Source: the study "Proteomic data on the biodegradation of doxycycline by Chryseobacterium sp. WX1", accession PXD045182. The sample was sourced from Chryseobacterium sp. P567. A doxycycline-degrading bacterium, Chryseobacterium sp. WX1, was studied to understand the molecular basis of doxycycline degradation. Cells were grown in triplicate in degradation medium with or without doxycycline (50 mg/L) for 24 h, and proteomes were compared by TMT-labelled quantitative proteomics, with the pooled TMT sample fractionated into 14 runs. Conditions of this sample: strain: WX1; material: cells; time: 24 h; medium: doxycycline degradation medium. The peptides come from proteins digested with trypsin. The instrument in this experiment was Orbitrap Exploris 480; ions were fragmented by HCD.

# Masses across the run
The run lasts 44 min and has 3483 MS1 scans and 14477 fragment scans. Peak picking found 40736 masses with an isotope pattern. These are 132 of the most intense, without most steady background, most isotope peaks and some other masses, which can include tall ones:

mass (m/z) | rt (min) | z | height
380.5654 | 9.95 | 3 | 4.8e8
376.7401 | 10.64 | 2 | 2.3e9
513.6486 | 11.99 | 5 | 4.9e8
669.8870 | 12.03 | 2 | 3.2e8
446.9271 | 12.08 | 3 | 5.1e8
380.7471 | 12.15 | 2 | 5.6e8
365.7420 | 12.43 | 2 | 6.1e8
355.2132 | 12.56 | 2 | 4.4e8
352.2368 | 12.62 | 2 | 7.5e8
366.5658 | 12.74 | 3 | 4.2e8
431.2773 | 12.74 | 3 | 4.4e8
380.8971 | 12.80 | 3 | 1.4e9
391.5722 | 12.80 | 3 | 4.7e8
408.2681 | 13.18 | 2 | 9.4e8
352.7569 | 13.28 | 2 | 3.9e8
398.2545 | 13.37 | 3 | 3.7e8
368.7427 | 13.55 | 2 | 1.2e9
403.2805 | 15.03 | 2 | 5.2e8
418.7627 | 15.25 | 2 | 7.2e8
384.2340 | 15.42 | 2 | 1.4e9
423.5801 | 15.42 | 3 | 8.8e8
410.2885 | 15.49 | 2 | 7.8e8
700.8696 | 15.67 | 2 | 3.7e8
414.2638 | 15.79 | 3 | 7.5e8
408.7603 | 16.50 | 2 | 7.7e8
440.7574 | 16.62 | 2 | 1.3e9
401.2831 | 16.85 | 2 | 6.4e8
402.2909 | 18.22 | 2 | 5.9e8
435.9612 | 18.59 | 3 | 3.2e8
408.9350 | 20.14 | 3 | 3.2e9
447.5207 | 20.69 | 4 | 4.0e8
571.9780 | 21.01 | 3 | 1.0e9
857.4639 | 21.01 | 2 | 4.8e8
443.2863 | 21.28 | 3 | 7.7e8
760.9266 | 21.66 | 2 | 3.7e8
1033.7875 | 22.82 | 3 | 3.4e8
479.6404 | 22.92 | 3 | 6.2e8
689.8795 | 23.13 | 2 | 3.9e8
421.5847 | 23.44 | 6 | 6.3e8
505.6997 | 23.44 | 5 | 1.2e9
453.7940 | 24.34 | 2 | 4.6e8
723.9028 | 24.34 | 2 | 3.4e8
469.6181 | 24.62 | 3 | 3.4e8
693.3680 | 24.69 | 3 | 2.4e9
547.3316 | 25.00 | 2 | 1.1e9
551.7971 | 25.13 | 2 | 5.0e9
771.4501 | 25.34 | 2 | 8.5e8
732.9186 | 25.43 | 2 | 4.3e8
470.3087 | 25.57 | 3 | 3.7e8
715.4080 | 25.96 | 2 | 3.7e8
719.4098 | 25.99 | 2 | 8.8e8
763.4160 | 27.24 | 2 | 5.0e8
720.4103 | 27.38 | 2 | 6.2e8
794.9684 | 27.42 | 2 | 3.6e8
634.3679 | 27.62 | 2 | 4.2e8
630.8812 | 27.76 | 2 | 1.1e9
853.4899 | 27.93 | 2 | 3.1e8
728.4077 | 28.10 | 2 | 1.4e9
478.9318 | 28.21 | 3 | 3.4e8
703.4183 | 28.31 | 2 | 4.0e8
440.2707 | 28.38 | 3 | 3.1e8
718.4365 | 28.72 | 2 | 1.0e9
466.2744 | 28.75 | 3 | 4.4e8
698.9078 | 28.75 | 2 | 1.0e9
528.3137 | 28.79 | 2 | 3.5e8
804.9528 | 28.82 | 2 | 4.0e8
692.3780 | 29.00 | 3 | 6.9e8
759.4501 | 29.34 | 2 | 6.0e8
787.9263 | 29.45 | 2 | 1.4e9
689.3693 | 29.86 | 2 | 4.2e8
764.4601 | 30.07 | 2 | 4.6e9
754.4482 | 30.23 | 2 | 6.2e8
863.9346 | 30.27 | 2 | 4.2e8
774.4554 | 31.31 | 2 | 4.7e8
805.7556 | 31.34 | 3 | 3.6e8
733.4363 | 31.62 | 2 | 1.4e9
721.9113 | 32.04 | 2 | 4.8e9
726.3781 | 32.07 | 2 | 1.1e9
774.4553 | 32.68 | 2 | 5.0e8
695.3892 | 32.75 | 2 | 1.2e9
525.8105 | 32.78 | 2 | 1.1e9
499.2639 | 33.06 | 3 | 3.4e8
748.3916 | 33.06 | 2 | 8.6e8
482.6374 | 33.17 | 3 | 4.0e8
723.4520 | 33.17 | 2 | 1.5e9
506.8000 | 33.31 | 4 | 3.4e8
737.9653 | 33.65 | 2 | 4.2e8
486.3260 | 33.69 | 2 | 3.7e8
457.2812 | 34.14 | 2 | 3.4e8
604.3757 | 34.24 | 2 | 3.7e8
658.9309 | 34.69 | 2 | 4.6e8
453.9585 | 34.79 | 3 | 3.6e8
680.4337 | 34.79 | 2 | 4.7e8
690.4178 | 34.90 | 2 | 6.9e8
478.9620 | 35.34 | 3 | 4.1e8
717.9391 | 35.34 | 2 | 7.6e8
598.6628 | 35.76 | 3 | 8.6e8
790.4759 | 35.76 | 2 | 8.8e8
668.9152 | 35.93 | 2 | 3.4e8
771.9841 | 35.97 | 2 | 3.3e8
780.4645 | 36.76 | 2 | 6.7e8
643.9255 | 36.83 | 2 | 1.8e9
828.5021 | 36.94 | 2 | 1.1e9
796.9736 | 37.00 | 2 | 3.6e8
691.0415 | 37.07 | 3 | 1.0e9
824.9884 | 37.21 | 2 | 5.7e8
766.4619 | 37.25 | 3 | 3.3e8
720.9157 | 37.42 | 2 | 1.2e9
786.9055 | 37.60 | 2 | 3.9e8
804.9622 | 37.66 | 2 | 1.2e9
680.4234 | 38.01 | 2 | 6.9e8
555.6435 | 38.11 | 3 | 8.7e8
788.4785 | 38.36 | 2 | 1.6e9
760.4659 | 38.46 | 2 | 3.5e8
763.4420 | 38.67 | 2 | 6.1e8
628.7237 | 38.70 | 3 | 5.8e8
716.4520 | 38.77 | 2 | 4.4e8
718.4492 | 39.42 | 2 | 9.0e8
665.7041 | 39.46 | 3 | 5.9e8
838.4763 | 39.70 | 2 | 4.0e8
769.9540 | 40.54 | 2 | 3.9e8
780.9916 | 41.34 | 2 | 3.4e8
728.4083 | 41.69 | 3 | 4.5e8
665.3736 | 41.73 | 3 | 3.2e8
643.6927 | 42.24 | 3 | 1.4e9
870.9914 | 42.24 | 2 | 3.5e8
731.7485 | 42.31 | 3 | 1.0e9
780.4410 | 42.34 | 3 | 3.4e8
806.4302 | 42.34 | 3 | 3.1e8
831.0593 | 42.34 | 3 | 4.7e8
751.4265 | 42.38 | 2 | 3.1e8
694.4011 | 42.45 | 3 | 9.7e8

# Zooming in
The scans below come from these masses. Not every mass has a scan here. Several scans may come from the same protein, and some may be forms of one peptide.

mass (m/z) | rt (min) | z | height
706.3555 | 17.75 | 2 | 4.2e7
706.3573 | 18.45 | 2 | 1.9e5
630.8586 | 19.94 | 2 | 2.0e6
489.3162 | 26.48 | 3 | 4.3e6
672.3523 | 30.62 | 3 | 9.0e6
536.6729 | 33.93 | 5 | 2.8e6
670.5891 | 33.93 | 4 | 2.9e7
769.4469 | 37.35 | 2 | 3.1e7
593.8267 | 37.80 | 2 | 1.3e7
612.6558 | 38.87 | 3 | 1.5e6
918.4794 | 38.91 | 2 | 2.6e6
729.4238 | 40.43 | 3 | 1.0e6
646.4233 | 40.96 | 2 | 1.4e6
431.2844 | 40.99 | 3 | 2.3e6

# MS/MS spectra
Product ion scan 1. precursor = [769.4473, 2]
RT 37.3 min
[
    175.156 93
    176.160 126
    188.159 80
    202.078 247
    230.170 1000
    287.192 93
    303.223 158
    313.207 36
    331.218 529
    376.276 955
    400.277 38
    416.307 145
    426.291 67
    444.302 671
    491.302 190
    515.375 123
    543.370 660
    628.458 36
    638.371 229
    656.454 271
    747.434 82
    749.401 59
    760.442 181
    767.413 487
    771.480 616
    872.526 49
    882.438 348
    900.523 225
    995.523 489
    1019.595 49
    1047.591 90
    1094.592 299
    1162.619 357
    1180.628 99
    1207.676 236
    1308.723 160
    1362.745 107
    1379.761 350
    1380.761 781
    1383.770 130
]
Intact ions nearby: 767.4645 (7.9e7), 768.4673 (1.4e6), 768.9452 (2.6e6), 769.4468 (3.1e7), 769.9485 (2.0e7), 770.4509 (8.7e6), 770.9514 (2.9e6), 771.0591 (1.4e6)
Proposed peptides: {"(+229.16)-TLVLDEFDK(+229.16)": "99%"}
Source protein: DEAD/DEAH box helicase (EU348_08635, A0A411DLK8, Chryseobacterium indologenes)
Peak assignments:
[
    175.156 93 <?>
    176.160 126 <?>
    188.159 80 <?>
    202.078 247 <?>
    230.170 1000 <intact tag>
    287.192 93 <?>
    303.223 158 <a(1)>
    313.207 36 <?>
    331.218 529 <b(1)>
    376.276 955 <y(1)>
    400.277 38 <?>
    416.307 145 <a(2)>
    426.291 67 <b(2)-H2O>
    444.302 671 <b(2)>
    491.302 190 <y(2)>
    515.375 123 <a(3)>
    543.370 660 <b(3)>
    628.458 36 <a(4)>
    638.371 229 <y(3)>
    656.454 271 <b(4)>
    747.434 82 <?>
    749.401 59 <y(4)-H2O>
    760.442 181 <precursor-H2O++>
    767.413 487 <y(4)>
    771.480 616 <b(5)>
    872.526 49 <a(6)>
    882.438 348 <y(5)>
    900.523 225 <b(6)>
    995.523 489 <y(6)>
    1019.595 49 <a(7)>
    1047.591 90 <b(7)>
    1094.592 299 <y(7)>
    1162.619 357 <b(8)>
    1180.628 99 <?>
    1207.676 236 <y(8)>
    1308.723 160 <?>
    1362.745 107 <?>
    1379.761 350 <?>
    1380.761 781 <?>
    1383.770 130 <?>
]

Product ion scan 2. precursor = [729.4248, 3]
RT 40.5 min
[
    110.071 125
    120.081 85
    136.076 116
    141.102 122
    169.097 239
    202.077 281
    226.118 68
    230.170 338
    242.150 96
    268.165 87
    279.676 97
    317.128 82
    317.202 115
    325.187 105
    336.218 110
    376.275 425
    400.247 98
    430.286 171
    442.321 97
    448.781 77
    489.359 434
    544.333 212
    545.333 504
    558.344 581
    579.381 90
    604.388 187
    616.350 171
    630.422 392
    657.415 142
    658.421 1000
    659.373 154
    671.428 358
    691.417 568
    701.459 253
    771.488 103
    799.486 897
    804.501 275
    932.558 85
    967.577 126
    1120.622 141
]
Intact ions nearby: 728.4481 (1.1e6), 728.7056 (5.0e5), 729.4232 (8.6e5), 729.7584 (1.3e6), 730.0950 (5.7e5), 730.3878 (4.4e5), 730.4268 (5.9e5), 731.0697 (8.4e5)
Proposed peptides: {"(+229.16)-SLQLQPAVGMQLSDLK(+229.16)": "99%"}
Source protein: Porin (EU348_17890, A0A411DRG2, Chryseobacterium indologenes)
Peak assignments:
[
    110.071 125 <?>
    120.081 85 <?>
    136.076 116 <?>
    141.102 122 <internal PA-CO>
    169.097 239 <internal PA>
    202.077 281 <?>
    226.118 68 <internal QP>
    230.170 338 <intact tag>
    242.150 96 <internal LQ>
    268.165 87 <internal PAV>
    279.676 97 <?>
    317.128 82 <internal GMQ>
    317.202 115 <b(1)>
    325.187 105 <internal PAVG>
    336.218 110 <?>
    376.275 425 <y(1)>
    400.247 98 <?>
    430.286 171 <b(2)>
    442.321 97 <?>
    448.781 77 <?>
    489.359 434 <y(2)>
    544.333 212 <?>
    545.333 504 <?>
    558.344 581 <b(3)>
    579.381 90 <?>
    604.388 187 <y(3)>
    616.350 171 <?>
    630.422 392 <?>
    657.415 142 <?>
    658.421 1000 <?>
    659.373 154 <?>
    671.428 358 <b(4)>
    691.417 568 <y(4)>
    701.459 253 <?>
    771.488 103 <a(5)>
    799.486 897 <b(5)>
    804.501 275 <y(5)>
    932.558 85 <y(6)>
    967.577 126 <b(7)>
    1120.622 141 <y(8)>
]

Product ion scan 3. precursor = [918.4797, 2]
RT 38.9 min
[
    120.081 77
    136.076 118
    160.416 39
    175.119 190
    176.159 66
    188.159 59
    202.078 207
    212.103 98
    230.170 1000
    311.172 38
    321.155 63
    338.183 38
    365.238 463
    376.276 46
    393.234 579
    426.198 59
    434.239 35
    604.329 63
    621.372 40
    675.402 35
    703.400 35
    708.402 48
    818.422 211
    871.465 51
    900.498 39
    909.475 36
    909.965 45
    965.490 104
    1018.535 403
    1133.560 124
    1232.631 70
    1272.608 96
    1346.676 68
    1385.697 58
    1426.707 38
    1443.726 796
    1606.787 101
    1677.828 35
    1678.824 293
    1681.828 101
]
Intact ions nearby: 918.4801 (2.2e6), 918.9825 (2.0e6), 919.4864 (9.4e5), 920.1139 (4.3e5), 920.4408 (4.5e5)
Proposed peptides: {"(+229.16)-YPNVDFYSGIIYR": "99%"}
Source protein: Citrate synthase (EG352_17360, A0A1Z3W7E1, Chryseobacterium indologenes)
Peak assignments:
[
    120.081 77 <imm(F)>
    136.076 118 <imm(Y)>
    160.416 39 <?>
    175.119 190 <y(1)>
    176.159 66 <?>
    188.159 59 <?>
    202.078 207 <?>
    212.103 98 <internal PN>
    230.170 1000 <intact tag>
    311.172 38 <internal PNV>
    321.155 63 <y(2)-NH3>
    338.183 38 <y(2)>
    365.238 463 <a(1)>
    376.276 46 <?>
    393.234 579 <b(1)>
    426.198 59 <internal PNVD>
    434.239 35 <y(3)-NH3>
    604.329 63 <b(3)>
    621.372 40 <y(5)>
    675.402 35 <a(4)>
    703.400 35 <b(4)>
    708.402 48 <y(6)>
    818.422 211 <b(5)>
    871.465 51 <y(7)>
    900.498 39 <?>
    909.475 36 <precursor-H2O++>
    909.965 45 <precursor-NH3++>
    965.490 104 <b(6)>
    1018.535 403 <y(8)>
    1133.560 124 <y(9)>
    1232.631 70 <y(10)>
    1272.608 96 <b(9)>
    1346.676 68 <y(11)>
    1385.697 58 <b(10)>
    1426.707 38 <y(12)-NH3>
    1443.726 796 <y(12)>
    1606.787 101 <?>
    1677.828 35 <?>
    1678.824 293 <?>
    1681.828 101 <?>
]

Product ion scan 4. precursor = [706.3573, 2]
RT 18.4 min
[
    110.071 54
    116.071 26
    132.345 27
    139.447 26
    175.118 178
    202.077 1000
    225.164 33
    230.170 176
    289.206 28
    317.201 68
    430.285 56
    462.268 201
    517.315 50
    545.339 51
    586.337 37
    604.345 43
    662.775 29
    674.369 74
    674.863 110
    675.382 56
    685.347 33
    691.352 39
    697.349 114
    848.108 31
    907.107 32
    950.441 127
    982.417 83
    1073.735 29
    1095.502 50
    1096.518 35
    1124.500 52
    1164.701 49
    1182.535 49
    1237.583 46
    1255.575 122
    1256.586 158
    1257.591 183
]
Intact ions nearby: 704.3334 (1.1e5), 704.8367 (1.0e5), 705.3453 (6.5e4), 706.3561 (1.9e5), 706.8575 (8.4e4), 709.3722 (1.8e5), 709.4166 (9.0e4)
Proposed peptides: {"(+229.16)-SISSAC(+57.02)DSSLR": "99%"}
Source protein: T9SS type A sorting domain-containing protein (EU348_21700, A0A411DTB4, Chryseobacterium indologenes)
Peak assignments:
[
    110.071 54 <?>
    116.071 26 <?>
    132.345 27 <?>
    139.447 26 <?>
    175.118 178 <y(1)>
    202.077 1000 <?>
    225.164 33 <?>
    230.170 176 <intact tag>
    289.206 28 <a(1)>
    317.201 68 <b(1)>
    430.285 56 <b(2)>
    462.268 201 <y(4)>
    517.315 50 <b(3)>
    545.339 51 <?>
    586.337 37 <b(4)-H2O>
    604.345 43 <b(4)>
    662.775 29 <?>
    674.369 74 <?>
    674.863 110 <?>
    675.382 56 <b(5)>
    685.347 33 <?>
    691.352 39 <?>
    697.349 114 <precursor-H2O++>
    848.108 31 <?>
    907.107 32 <?>
    950.441 127 <b(7)>
    982.417 83 <y(9)>
    1073.735 29 <?>
    1095.502 50 <y(10)>
    1096.518 35 <?>
    1124.500 52 <b(9)>
    1164.701 49 <?>
    1182.535 49 <?>
    1237.583 46 <b(10)>
    1255.575 122 <?>
    1256.586 158 <?>
    1257.591 183 <?>
]

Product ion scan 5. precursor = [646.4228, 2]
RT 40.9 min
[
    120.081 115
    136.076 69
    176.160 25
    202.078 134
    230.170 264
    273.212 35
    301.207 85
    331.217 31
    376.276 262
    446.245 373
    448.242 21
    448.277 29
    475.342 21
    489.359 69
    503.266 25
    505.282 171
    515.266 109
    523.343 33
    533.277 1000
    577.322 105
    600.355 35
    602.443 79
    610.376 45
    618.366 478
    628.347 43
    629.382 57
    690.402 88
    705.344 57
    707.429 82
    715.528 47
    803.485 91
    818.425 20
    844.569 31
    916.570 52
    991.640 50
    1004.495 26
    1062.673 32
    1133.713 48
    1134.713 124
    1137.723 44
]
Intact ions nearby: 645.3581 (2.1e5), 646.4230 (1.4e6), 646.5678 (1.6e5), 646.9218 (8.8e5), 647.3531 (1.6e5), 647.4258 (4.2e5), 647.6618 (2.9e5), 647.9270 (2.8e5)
Proposed peptides: {"(+229.16)-AFEILIK(+229.16)": "99%"}
Source protein: Uncharacterized protein (EG352_14085, A0AAD0YTR5, Chryseobacterium indologenes)
Peak assignments:
[
    120.081 115 <imm(F)>
    136.076 69 <?>
    176.160 25 <?>
    202.078 134 <?>
    230.170 264 <intact tag>
    273.212 35 <a(1)>
    301.207 85 <b(1)>
    331.217 31 <?>
    376.276 262 <y(1)>
    446.245 373 <?>
    448.242 21 <?>
    448.277 29 <b(2)>
    475.342 21 <?>
    489.359 69 <y(2)>
    503.266 25 <?>
    505.282 171 <?>
    515.266 109 <?>
    523.343 33 <?>
    533.277 1000 <?>
    577.322 105 <b(3)>
    600.355 35 <?>
    602.443 79 <y(3)>
    610.376 45 <?>
    618.366 478 <?>
    628.347 43 <?>
    629.382 57 <?>
    690.402 88 <b(4)>
    705.344 57 <?>
    707.429 82 <?>
    715.528 47 <y(4)>
    803.485 91 <b(5)>
    818.425 20 <?>
    844.569 31 <y(5)>
    916.570 52 <b(6)>
    991.640 50 <y(6)>
    1004.495 26 <?>
    1062.673 32 <?>
    1133.713 48 <?>
    1134.713 124 <?>
    1137.723 44 <?>
]

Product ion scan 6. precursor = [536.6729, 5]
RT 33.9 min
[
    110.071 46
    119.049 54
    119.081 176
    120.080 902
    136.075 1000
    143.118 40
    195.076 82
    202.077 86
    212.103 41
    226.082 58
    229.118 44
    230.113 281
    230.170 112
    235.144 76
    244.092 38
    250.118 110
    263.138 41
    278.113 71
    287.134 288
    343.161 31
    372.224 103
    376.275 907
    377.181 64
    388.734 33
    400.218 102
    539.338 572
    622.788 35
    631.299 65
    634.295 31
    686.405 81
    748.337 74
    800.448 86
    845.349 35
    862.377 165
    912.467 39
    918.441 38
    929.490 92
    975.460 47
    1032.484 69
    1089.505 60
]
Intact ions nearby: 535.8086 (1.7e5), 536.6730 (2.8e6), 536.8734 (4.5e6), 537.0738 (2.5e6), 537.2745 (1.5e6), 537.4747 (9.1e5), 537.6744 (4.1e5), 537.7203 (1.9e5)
Proposed peptides: {"TQGLPLNHGDNNLNYVENFYK(+229.16)": "90%"}
Source protein: Citrate synthase (EG352_17360, A0A1Z3W7E1, Chryseobacterium indologenes)
Peak assignments:
[
    110.071 46 <imm(H)>
    119.049 54 <?>
    119.081 176 <?>
    120.080 902 <imm(F)>
    136.075 1000 <imm(Y)>
    143.118 40 <?>
    195.076 82 <?>
    202.077 86 <?>
    212.103 41 <b(2)-H2O>
    226.082 58 <internal EN-H2O>
    229.118 44 <internal VE>
    230.113 281 <b(2)>
    230.170 112 <intact tag>
    235.144 76 <internal YV-CO>
    244.092 38 <internal EN>
    250.118 110 <internal NY-CO>
    263.138 41 <internal YV>
    278.113 71 <internal NY>
    287.134 288 <b(3)>
    343.161 31 <internal VEN>
    372.224 103 <a(4)>
    376.275 907 <y(1)>
    377.181 64 <internal NYV>
    388.734 33 <?>
    400.218 102 <b(4)>
    539.338 572 <y(2)>
    622.788 35 <b(12)-NH3++>
    631.299 65 <b(12)++>
    634.295 31 <internal PLNHGD>
    686.405 81 <y(3)>
    748.337 74 <?>
    800.448 86 <y(4)>
    845.349 35 <?>
    862.377 165 <?>
    912.467 39 <y(5)-NH3>
    918.441 38 <?>
    929.490 92 <y(5)>
    975.460 47 <?>
    1032.484 69 <?>
    1089.505 60 <?>
]

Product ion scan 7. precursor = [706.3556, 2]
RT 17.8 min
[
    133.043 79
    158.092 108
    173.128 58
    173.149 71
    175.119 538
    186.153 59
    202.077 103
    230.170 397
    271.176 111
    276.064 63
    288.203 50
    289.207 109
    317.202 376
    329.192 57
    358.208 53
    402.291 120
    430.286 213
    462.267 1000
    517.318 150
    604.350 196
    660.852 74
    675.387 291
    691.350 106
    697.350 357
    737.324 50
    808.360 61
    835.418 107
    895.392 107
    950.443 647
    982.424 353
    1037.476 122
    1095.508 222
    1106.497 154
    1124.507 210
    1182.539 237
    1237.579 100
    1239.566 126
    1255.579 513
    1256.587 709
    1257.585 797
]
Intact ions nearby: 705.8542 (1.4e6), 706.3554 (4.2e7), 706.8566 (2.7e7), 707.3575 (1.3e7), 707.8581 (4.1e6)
Same precursor as scan 4. Recurring here: scan 4's b(4), b(5), b(7), b(9), y(1), y(4), y(9) and y(10).
Proposed peptides: {"(+229.16)-SISSAC(+57.02)DSSLR": "99%"}
Source protein: T9SS type A sorting domain-containing protein (EU348_21700, A0A411DTB4, Chryseobacterium indologenes)
Peak assignments:
[
    133.043 79 <imm(C(cam))>
    158.092 108 <y(1)-NH3>
    173.128 58 <?>
    173.149 71 <?>
    175.119 538 <y(1)>
    186.153 59 <?>
    202.077 103 <?>
    230.170 397 <intact tag>
    271.176 111 <y(2)-NH3>
    276.064 63 <internal C(+57.02)D>
    288.203 50 <y(2)>
    289.207 109 <a(1)>
    317.202 376 <b(1)>
    329.192 57 <?>
    358.208 53 <y(3)-NH3>
    402.291 120 <a(2)>
    430.286 213 <b(2)>
    462.267 1000 <y(4)>
    517.318 150 <b(3)>
    604.350 196 <b(4)>
    660.852 74 <?>
    675.387 291 <b(5)>
    691.350 106 <?>
    697.350 357 <precursor-H2O++>
    737.324 50 <y(6)>
    808.360 61 <y(7)>
    835.418 107 <b(6)>
    895.392 107 <y(8)>
    950.443 647 <b(7)>
    982.424 353 <y(9)>
    1037.476 122 <b(8)>
    1095.508 222 <y(10)>
    1106.497 154 <b(9)-H2O>
    1124.507 210 <b(9)>
    1182.539 237 <?>
    1237.579 100 <?>
    1239.566 126 <?>
    1255.579 513 <?>
    1256.587 709 <?>
    1257.585 797 <?>
]

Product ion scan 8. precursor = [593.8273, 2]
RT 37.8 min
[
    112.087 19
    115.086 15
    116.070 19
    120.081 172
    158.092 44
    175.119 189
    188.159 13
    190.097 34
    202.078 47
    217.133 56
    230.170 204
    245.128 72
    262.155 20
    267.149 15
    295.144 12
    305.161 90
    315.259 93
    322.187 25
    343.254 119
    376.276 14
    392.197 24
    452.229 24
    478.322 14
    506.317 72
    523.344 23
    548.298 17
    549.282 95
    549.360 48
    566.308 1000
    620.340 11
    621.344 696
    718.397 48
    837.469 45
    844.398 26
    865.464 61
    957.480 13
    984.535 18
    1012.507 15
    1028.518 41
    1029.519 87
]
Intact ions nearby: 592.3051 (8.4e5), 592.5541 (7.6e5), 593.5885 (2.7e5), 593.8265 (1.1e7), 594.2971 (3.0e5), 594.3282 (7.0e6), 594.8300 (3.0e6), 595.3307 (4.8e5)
Proposed peptides: {"(+229.16)-IYDPFFR": "99%"}
Source protein: histidine kinase (EU348_19490, A0A411DS92, Chryseobacterium indologenes)
Peak assignments:
[
    112.087 19 <imm(R-NH3)>
    115.086 15 <?>
    116.070 19 <?>
    120.081 172 <imm(F)>
    158.092 44 <y(1)-NH3>
    175.119 189 <y(1)>
    188.159 13 <?>
    190.097 34 <?>
    202.078 47 <?>
    217.133 56 <internal PF-CO>
    230.170 204 <intact tag>
    245.128 72 <internal PF>
    262.155 20 <?>
    267.149 15 <internal FF-CO>
    295.144 12 <internal FF>
    305.161 90 <y(2)-NH3>
    315.259 93 <a(1)>
    322.187 25 <y(2)>
    343.254 119 <b(1)>
    376.276 14 <?>
    392.197 24 <internal PFF>
    452.229 24 <y(3)-NH3>
    478.322 14 <a(2)>
    506.317 72 <b(2)>
    523.344 23 <?>
    548.298 17 <y(4)-H2O>
    549.282 95 <y(4)-NH3>
    549.360 48 <?>
    566.308 1000 <y(4)>
    620.340 11 <?>
    621.344 696 <b(3)>
    718.397 48 <b(4)>
    837.469 45 <a(5)>
    844.398 26 <y(6)>
    865.464 61 <b(5)>
    957.480 13 <?>
    984.535 18 <?>
    1012.507 15 <?>
    1028.518 41 <?>
    1029.519 87 <?>
]

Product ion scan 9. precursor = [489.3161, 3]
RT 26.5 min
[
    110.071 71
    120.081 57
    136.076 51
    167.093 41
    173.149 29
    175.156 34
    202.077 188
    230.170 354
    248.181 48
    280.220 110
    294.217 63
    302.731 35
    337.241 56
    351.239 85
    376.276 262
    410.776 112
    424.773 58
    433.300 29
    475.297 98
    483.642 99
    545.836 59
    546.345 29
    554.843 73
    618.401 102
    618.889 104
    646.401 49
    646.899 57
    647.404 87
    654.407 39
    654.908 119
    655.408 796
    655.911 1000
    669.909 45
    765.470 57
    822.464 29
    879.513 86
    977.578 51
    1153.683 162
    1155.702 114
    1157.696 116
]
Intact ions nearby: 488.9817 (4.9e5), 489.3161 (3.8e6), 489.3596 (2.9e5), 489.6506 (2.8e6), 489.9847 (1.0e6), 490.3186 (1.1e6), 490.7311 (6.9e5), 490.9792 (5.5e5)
Proposed peptides: {"(+229.16)-K(+229.16)GGFLEK(+229.16)": "50%"}
Source protein: Uncharacterized protein (EU348_04345, A0A411DJA9, Chryseobacterium indologenes), if the peptide is right
Peak assignments:
[
    110.071 71 <?>
    120.081 57 <imm(F)>
    136.076 51 <?>
    167.093 41 <?>
    173.149 29 <?>
    175.156 34 <?>
    202.077 188 <?>
    230.170 354 <intact tag>
    248.181 48 <?>
    280.220 110 <?>
    294.217 63 <b(1)++>
    302.731 35 <?>
    337.241 56 <?>
    351.239 85 <b(3)++>
    376.276 262 <y(1)>
    410.776 112 <?>
    424.773 58 <b(4)++>
    433.300 29 <?>
    475.297 98 <?>
    483.642 99 <precursor-NH3+++>
    545.836 59 <b(6)++>
    546.345 29 <?>
    554.843 73 <?>
    618.401 102 <y(3)>
    618.889 104 <?>
    646.401 49 <?>
    646.899 57 <?>
    647.404 87 <?>
    654.407 39 <?>
    654.908 119 <?>
    655.408 796 <?>
    655.911 1000 <?>
    669.909 45 <?>
    765.470 57 <y(4)>
    822.464 29 <?>
    879.513 86 <y(6)>
    977.578 51 <?>
    1153.683 162 <?>
    1155.702 114 <?>
    1157.696 116 <?>
]

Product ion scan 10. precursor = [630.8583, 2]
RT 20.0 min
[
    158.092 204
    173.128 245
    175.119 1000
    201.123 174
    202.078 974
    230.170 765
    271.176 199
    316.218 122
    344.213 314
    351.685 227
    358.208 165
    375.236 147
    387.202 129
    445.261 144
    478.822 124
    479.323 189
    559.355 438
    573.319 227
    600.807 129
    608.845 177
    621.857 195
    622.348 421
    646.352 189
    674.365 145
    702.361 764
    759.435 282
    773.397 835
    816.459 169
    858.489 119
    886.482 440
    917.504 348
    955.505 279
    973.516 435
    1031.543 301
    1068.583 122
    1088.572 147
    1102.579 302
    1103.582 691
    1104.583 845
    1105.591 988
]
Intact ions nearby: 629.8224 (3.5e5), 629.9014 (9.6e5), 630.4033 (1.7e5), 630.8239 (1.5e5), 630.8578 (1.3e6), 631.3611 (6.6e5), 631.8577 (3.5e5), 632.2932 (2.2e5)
Proposed peptides: {"(+229.16)-NTQEAISIR": "99%"}
Source protein: NADH:ubiquinone reductase (non-electrogenic) (EU348_06520, A0A411DKG1, Chryseobacterium indologenes)
Peak assignments:
[
    158.092 204 <y(1)-NH3>
    173.128 245 <internal IS-CO>
    175.119 1000 <y(1)>
    201.123 174 <internal IS>
    202.078 974 <?>
    230.170 765 <intact tag>
    271.176 199 <y(2)-NH3>
    316.218 122 <a(1)>
    344.213 314 <b(1)>
    351.685 227 <?>
    358.208 165 <y(3)-NH3>
    375.236 147 <y(3)>
    387.202 129 <?>
    445.261 144 <b(2)>
    478.822 124 <?>
    479.323 189 <?>
    559.355 438 <y(5)>
    573.319 227 <b(3)>
    600.807 129 <?>
    608.845 177 <?>
    621.857 195 <precursor-H2O++>
    622.348 421 <precursor-NH3++>
    646.352 189 <?>
    674.365 145 <a(4)>
    702.361 764 <b(4)>
    759.435 282 <?>
    773.397 835 <b(5)>
    816.459 169 <y(7)>
    858.489 119 <a(6)>
    886.482 440 <b(6)>
    917.504 348 <y(8)>
    955.505 279 <b(7)-H2O>
    973.516 435 <b(7)>
    1031.543 301 <?>
    1068.583 122 <b(8)-H2O>
    1088.572 147 <?>
    1102.579 302 <?>
    1103.582 691 <?>
    1104.583 845 <?>
    1105.591 988 <?>
]

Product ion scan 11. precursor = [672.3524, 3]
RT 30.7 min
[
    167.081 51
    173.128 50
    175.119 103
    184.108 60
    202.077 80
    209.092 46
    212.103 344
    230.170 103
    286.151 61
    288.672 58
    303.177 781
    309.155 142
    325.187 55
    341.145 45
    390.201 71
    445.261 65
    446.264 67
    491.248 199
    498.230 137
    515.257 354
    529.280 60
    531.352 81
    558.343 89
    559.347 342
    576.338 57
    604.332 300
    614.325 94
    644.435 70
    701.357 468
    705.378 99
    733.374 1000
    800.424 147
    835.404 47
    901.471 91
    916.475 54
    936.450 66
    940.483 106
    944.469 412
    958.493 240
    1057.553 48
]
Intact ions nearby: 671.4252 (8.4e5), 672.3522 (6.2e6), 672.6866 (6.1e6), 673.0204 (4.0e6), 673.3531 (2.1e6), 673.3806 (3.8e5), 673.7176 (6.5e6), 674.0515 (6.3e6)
Proposed peptides: {"(+229.16)-C(+57.02)TIEPNLGTVSVPDQR": "99%"}
Source protein: Ribosome-binding ATPase YchF (ychF, A0A411DMJ1, Chryseobacterium indologenes)
Peak assignments:
[
    167.081 51 <?>
    173.128 50 <?>
    175.119 103 <y(1)>
    184.108 60 <internal PN-CO>
    202.077 80 <?>
    209.092 46 <?>
    212.103 344 <internal PN>
    230.170 103 <intact tag>
    286.151 61 <y(2)-NH3>
    288.672 58 <?>
    303.177 781 <y(2)>
    309.155 142 <?>
    325.187 55 <internal PNL>
    341.145 45 <internal EPN>
    390.201 71 <b(1)>
    445.261 65 <?>
    446.264 67 <?>
    491.248 199 <b(2)>
    498.230 137 <y(4)-NH3>
    515.257 354 <y(4)>
    529.280 60 <?>
    531.352 81 <?>
    558.343 89 <?>
    559.347 342 <?>
    576.338 57 <a(3)>
    604.332 300 <b(3)>
    614.325 94 <y(5)>
    644.435 70 <?>
    701.357 468 <y(6)>
    705.378 99 <a(4)>
    733.374 1000 <b(4)>
    800.424 147 <y(7)>
    835.404 47 <?>
    901.471 91 <y(8)>
    916.475 54 <a(6)>
    936.450 66 <?>
    940.483 106 <y(9)-H2O>
    944.469 412 <b(6)>
    958.493 240 <y(9)>
    1057.553 48 <b(7)>
]

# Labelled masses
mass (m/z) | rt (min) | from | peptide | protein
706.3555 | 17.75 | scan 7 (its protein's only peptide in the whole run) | (+229.16)-SISSAC(+57.02)DSSLR | T9SS type A sorting domain-containing protein (A0A411DTB4) (rests on one peptide)
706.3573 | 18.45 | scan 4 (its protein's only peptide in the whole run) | (+229.16)-SISSAC(+57.02)DSSLR | T9SS type A sorting domain-containing protein (A0A411DTB4) (rests on one peptide)
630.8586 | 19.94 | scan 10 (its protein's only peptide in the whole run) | (+229.16)-NTQEAISIR | NADH:ubiquinone reductase (non-electrogenic) (A0A411DKG1) (rests on one peptide)
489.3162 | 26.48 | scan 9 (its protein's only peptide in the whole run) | (+229.16)-K(+229.16)GGFLEK(+229.16) (only a guess) | Uncharacterized protein (A0A411DJA9), if the peptide is right (rests on one peptide)
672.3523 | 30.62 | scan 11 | (+229.16)-C(+57.02)TIEPNLGTVSVPDQR | ychF
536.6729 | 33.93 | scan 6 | TQGLPLNHGDNNLNYVENFYK(+229.16) | Citrate synthase (A0A1Z3W7E1)
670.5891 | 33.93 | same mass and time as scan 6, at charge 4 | TQGLPLNHGDNNLNYVENFYK(+229.16) | Citrate synthase (A0A1Z3W7E1)
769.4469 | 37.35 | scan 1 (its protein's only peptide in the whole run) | (+229.16)-TLVLDEFDK(+229.16) | DEAD/DEAH box helicase (A0A411DLK8) (rests on one peptide)
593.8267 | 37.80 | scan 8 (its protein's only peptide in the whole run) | (+229.16)-IYDPFFR | histidine kinase (A0A411DS92) (rests on one peptide)
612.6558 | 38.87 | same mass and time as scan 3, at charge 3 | (+229.16)-YPNVDFYSGIIYR | Citrate synthase (A0A1Z3W7E1)
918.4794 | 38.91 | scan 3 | (+229.16)-YPNVDFYSGIIYR | Citrate synthase (A0A1Z3W7E1)
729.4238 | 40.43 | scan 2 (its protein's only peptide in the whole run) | (+229.16)-SLQLQPAVGMQLSDLK(+229.16) | Porin (A0A411DRG2) (rests on one peptide)
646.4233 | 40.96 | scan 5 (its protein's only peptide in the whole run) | (+229.16)-AFEILIK(+229.16) | Uncharacterized protein (A0AAD0YTR5) (rests on one peptide)
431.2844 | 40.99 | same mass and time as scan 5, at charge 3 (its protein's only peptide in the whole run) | (+229.16)-AFEILIK(+229.16) | Uncharacterized protein (A0AAD0YTR5) (rests on one peptide)

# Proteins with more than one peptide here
- Scans 3 and 6: 2 peptides of Citrate synthase (EG352_17360, A0A1Z3W7E1, Chryseobacterium indologenes). These scans cover residues 180-200 and 360-372 of its 428 residues.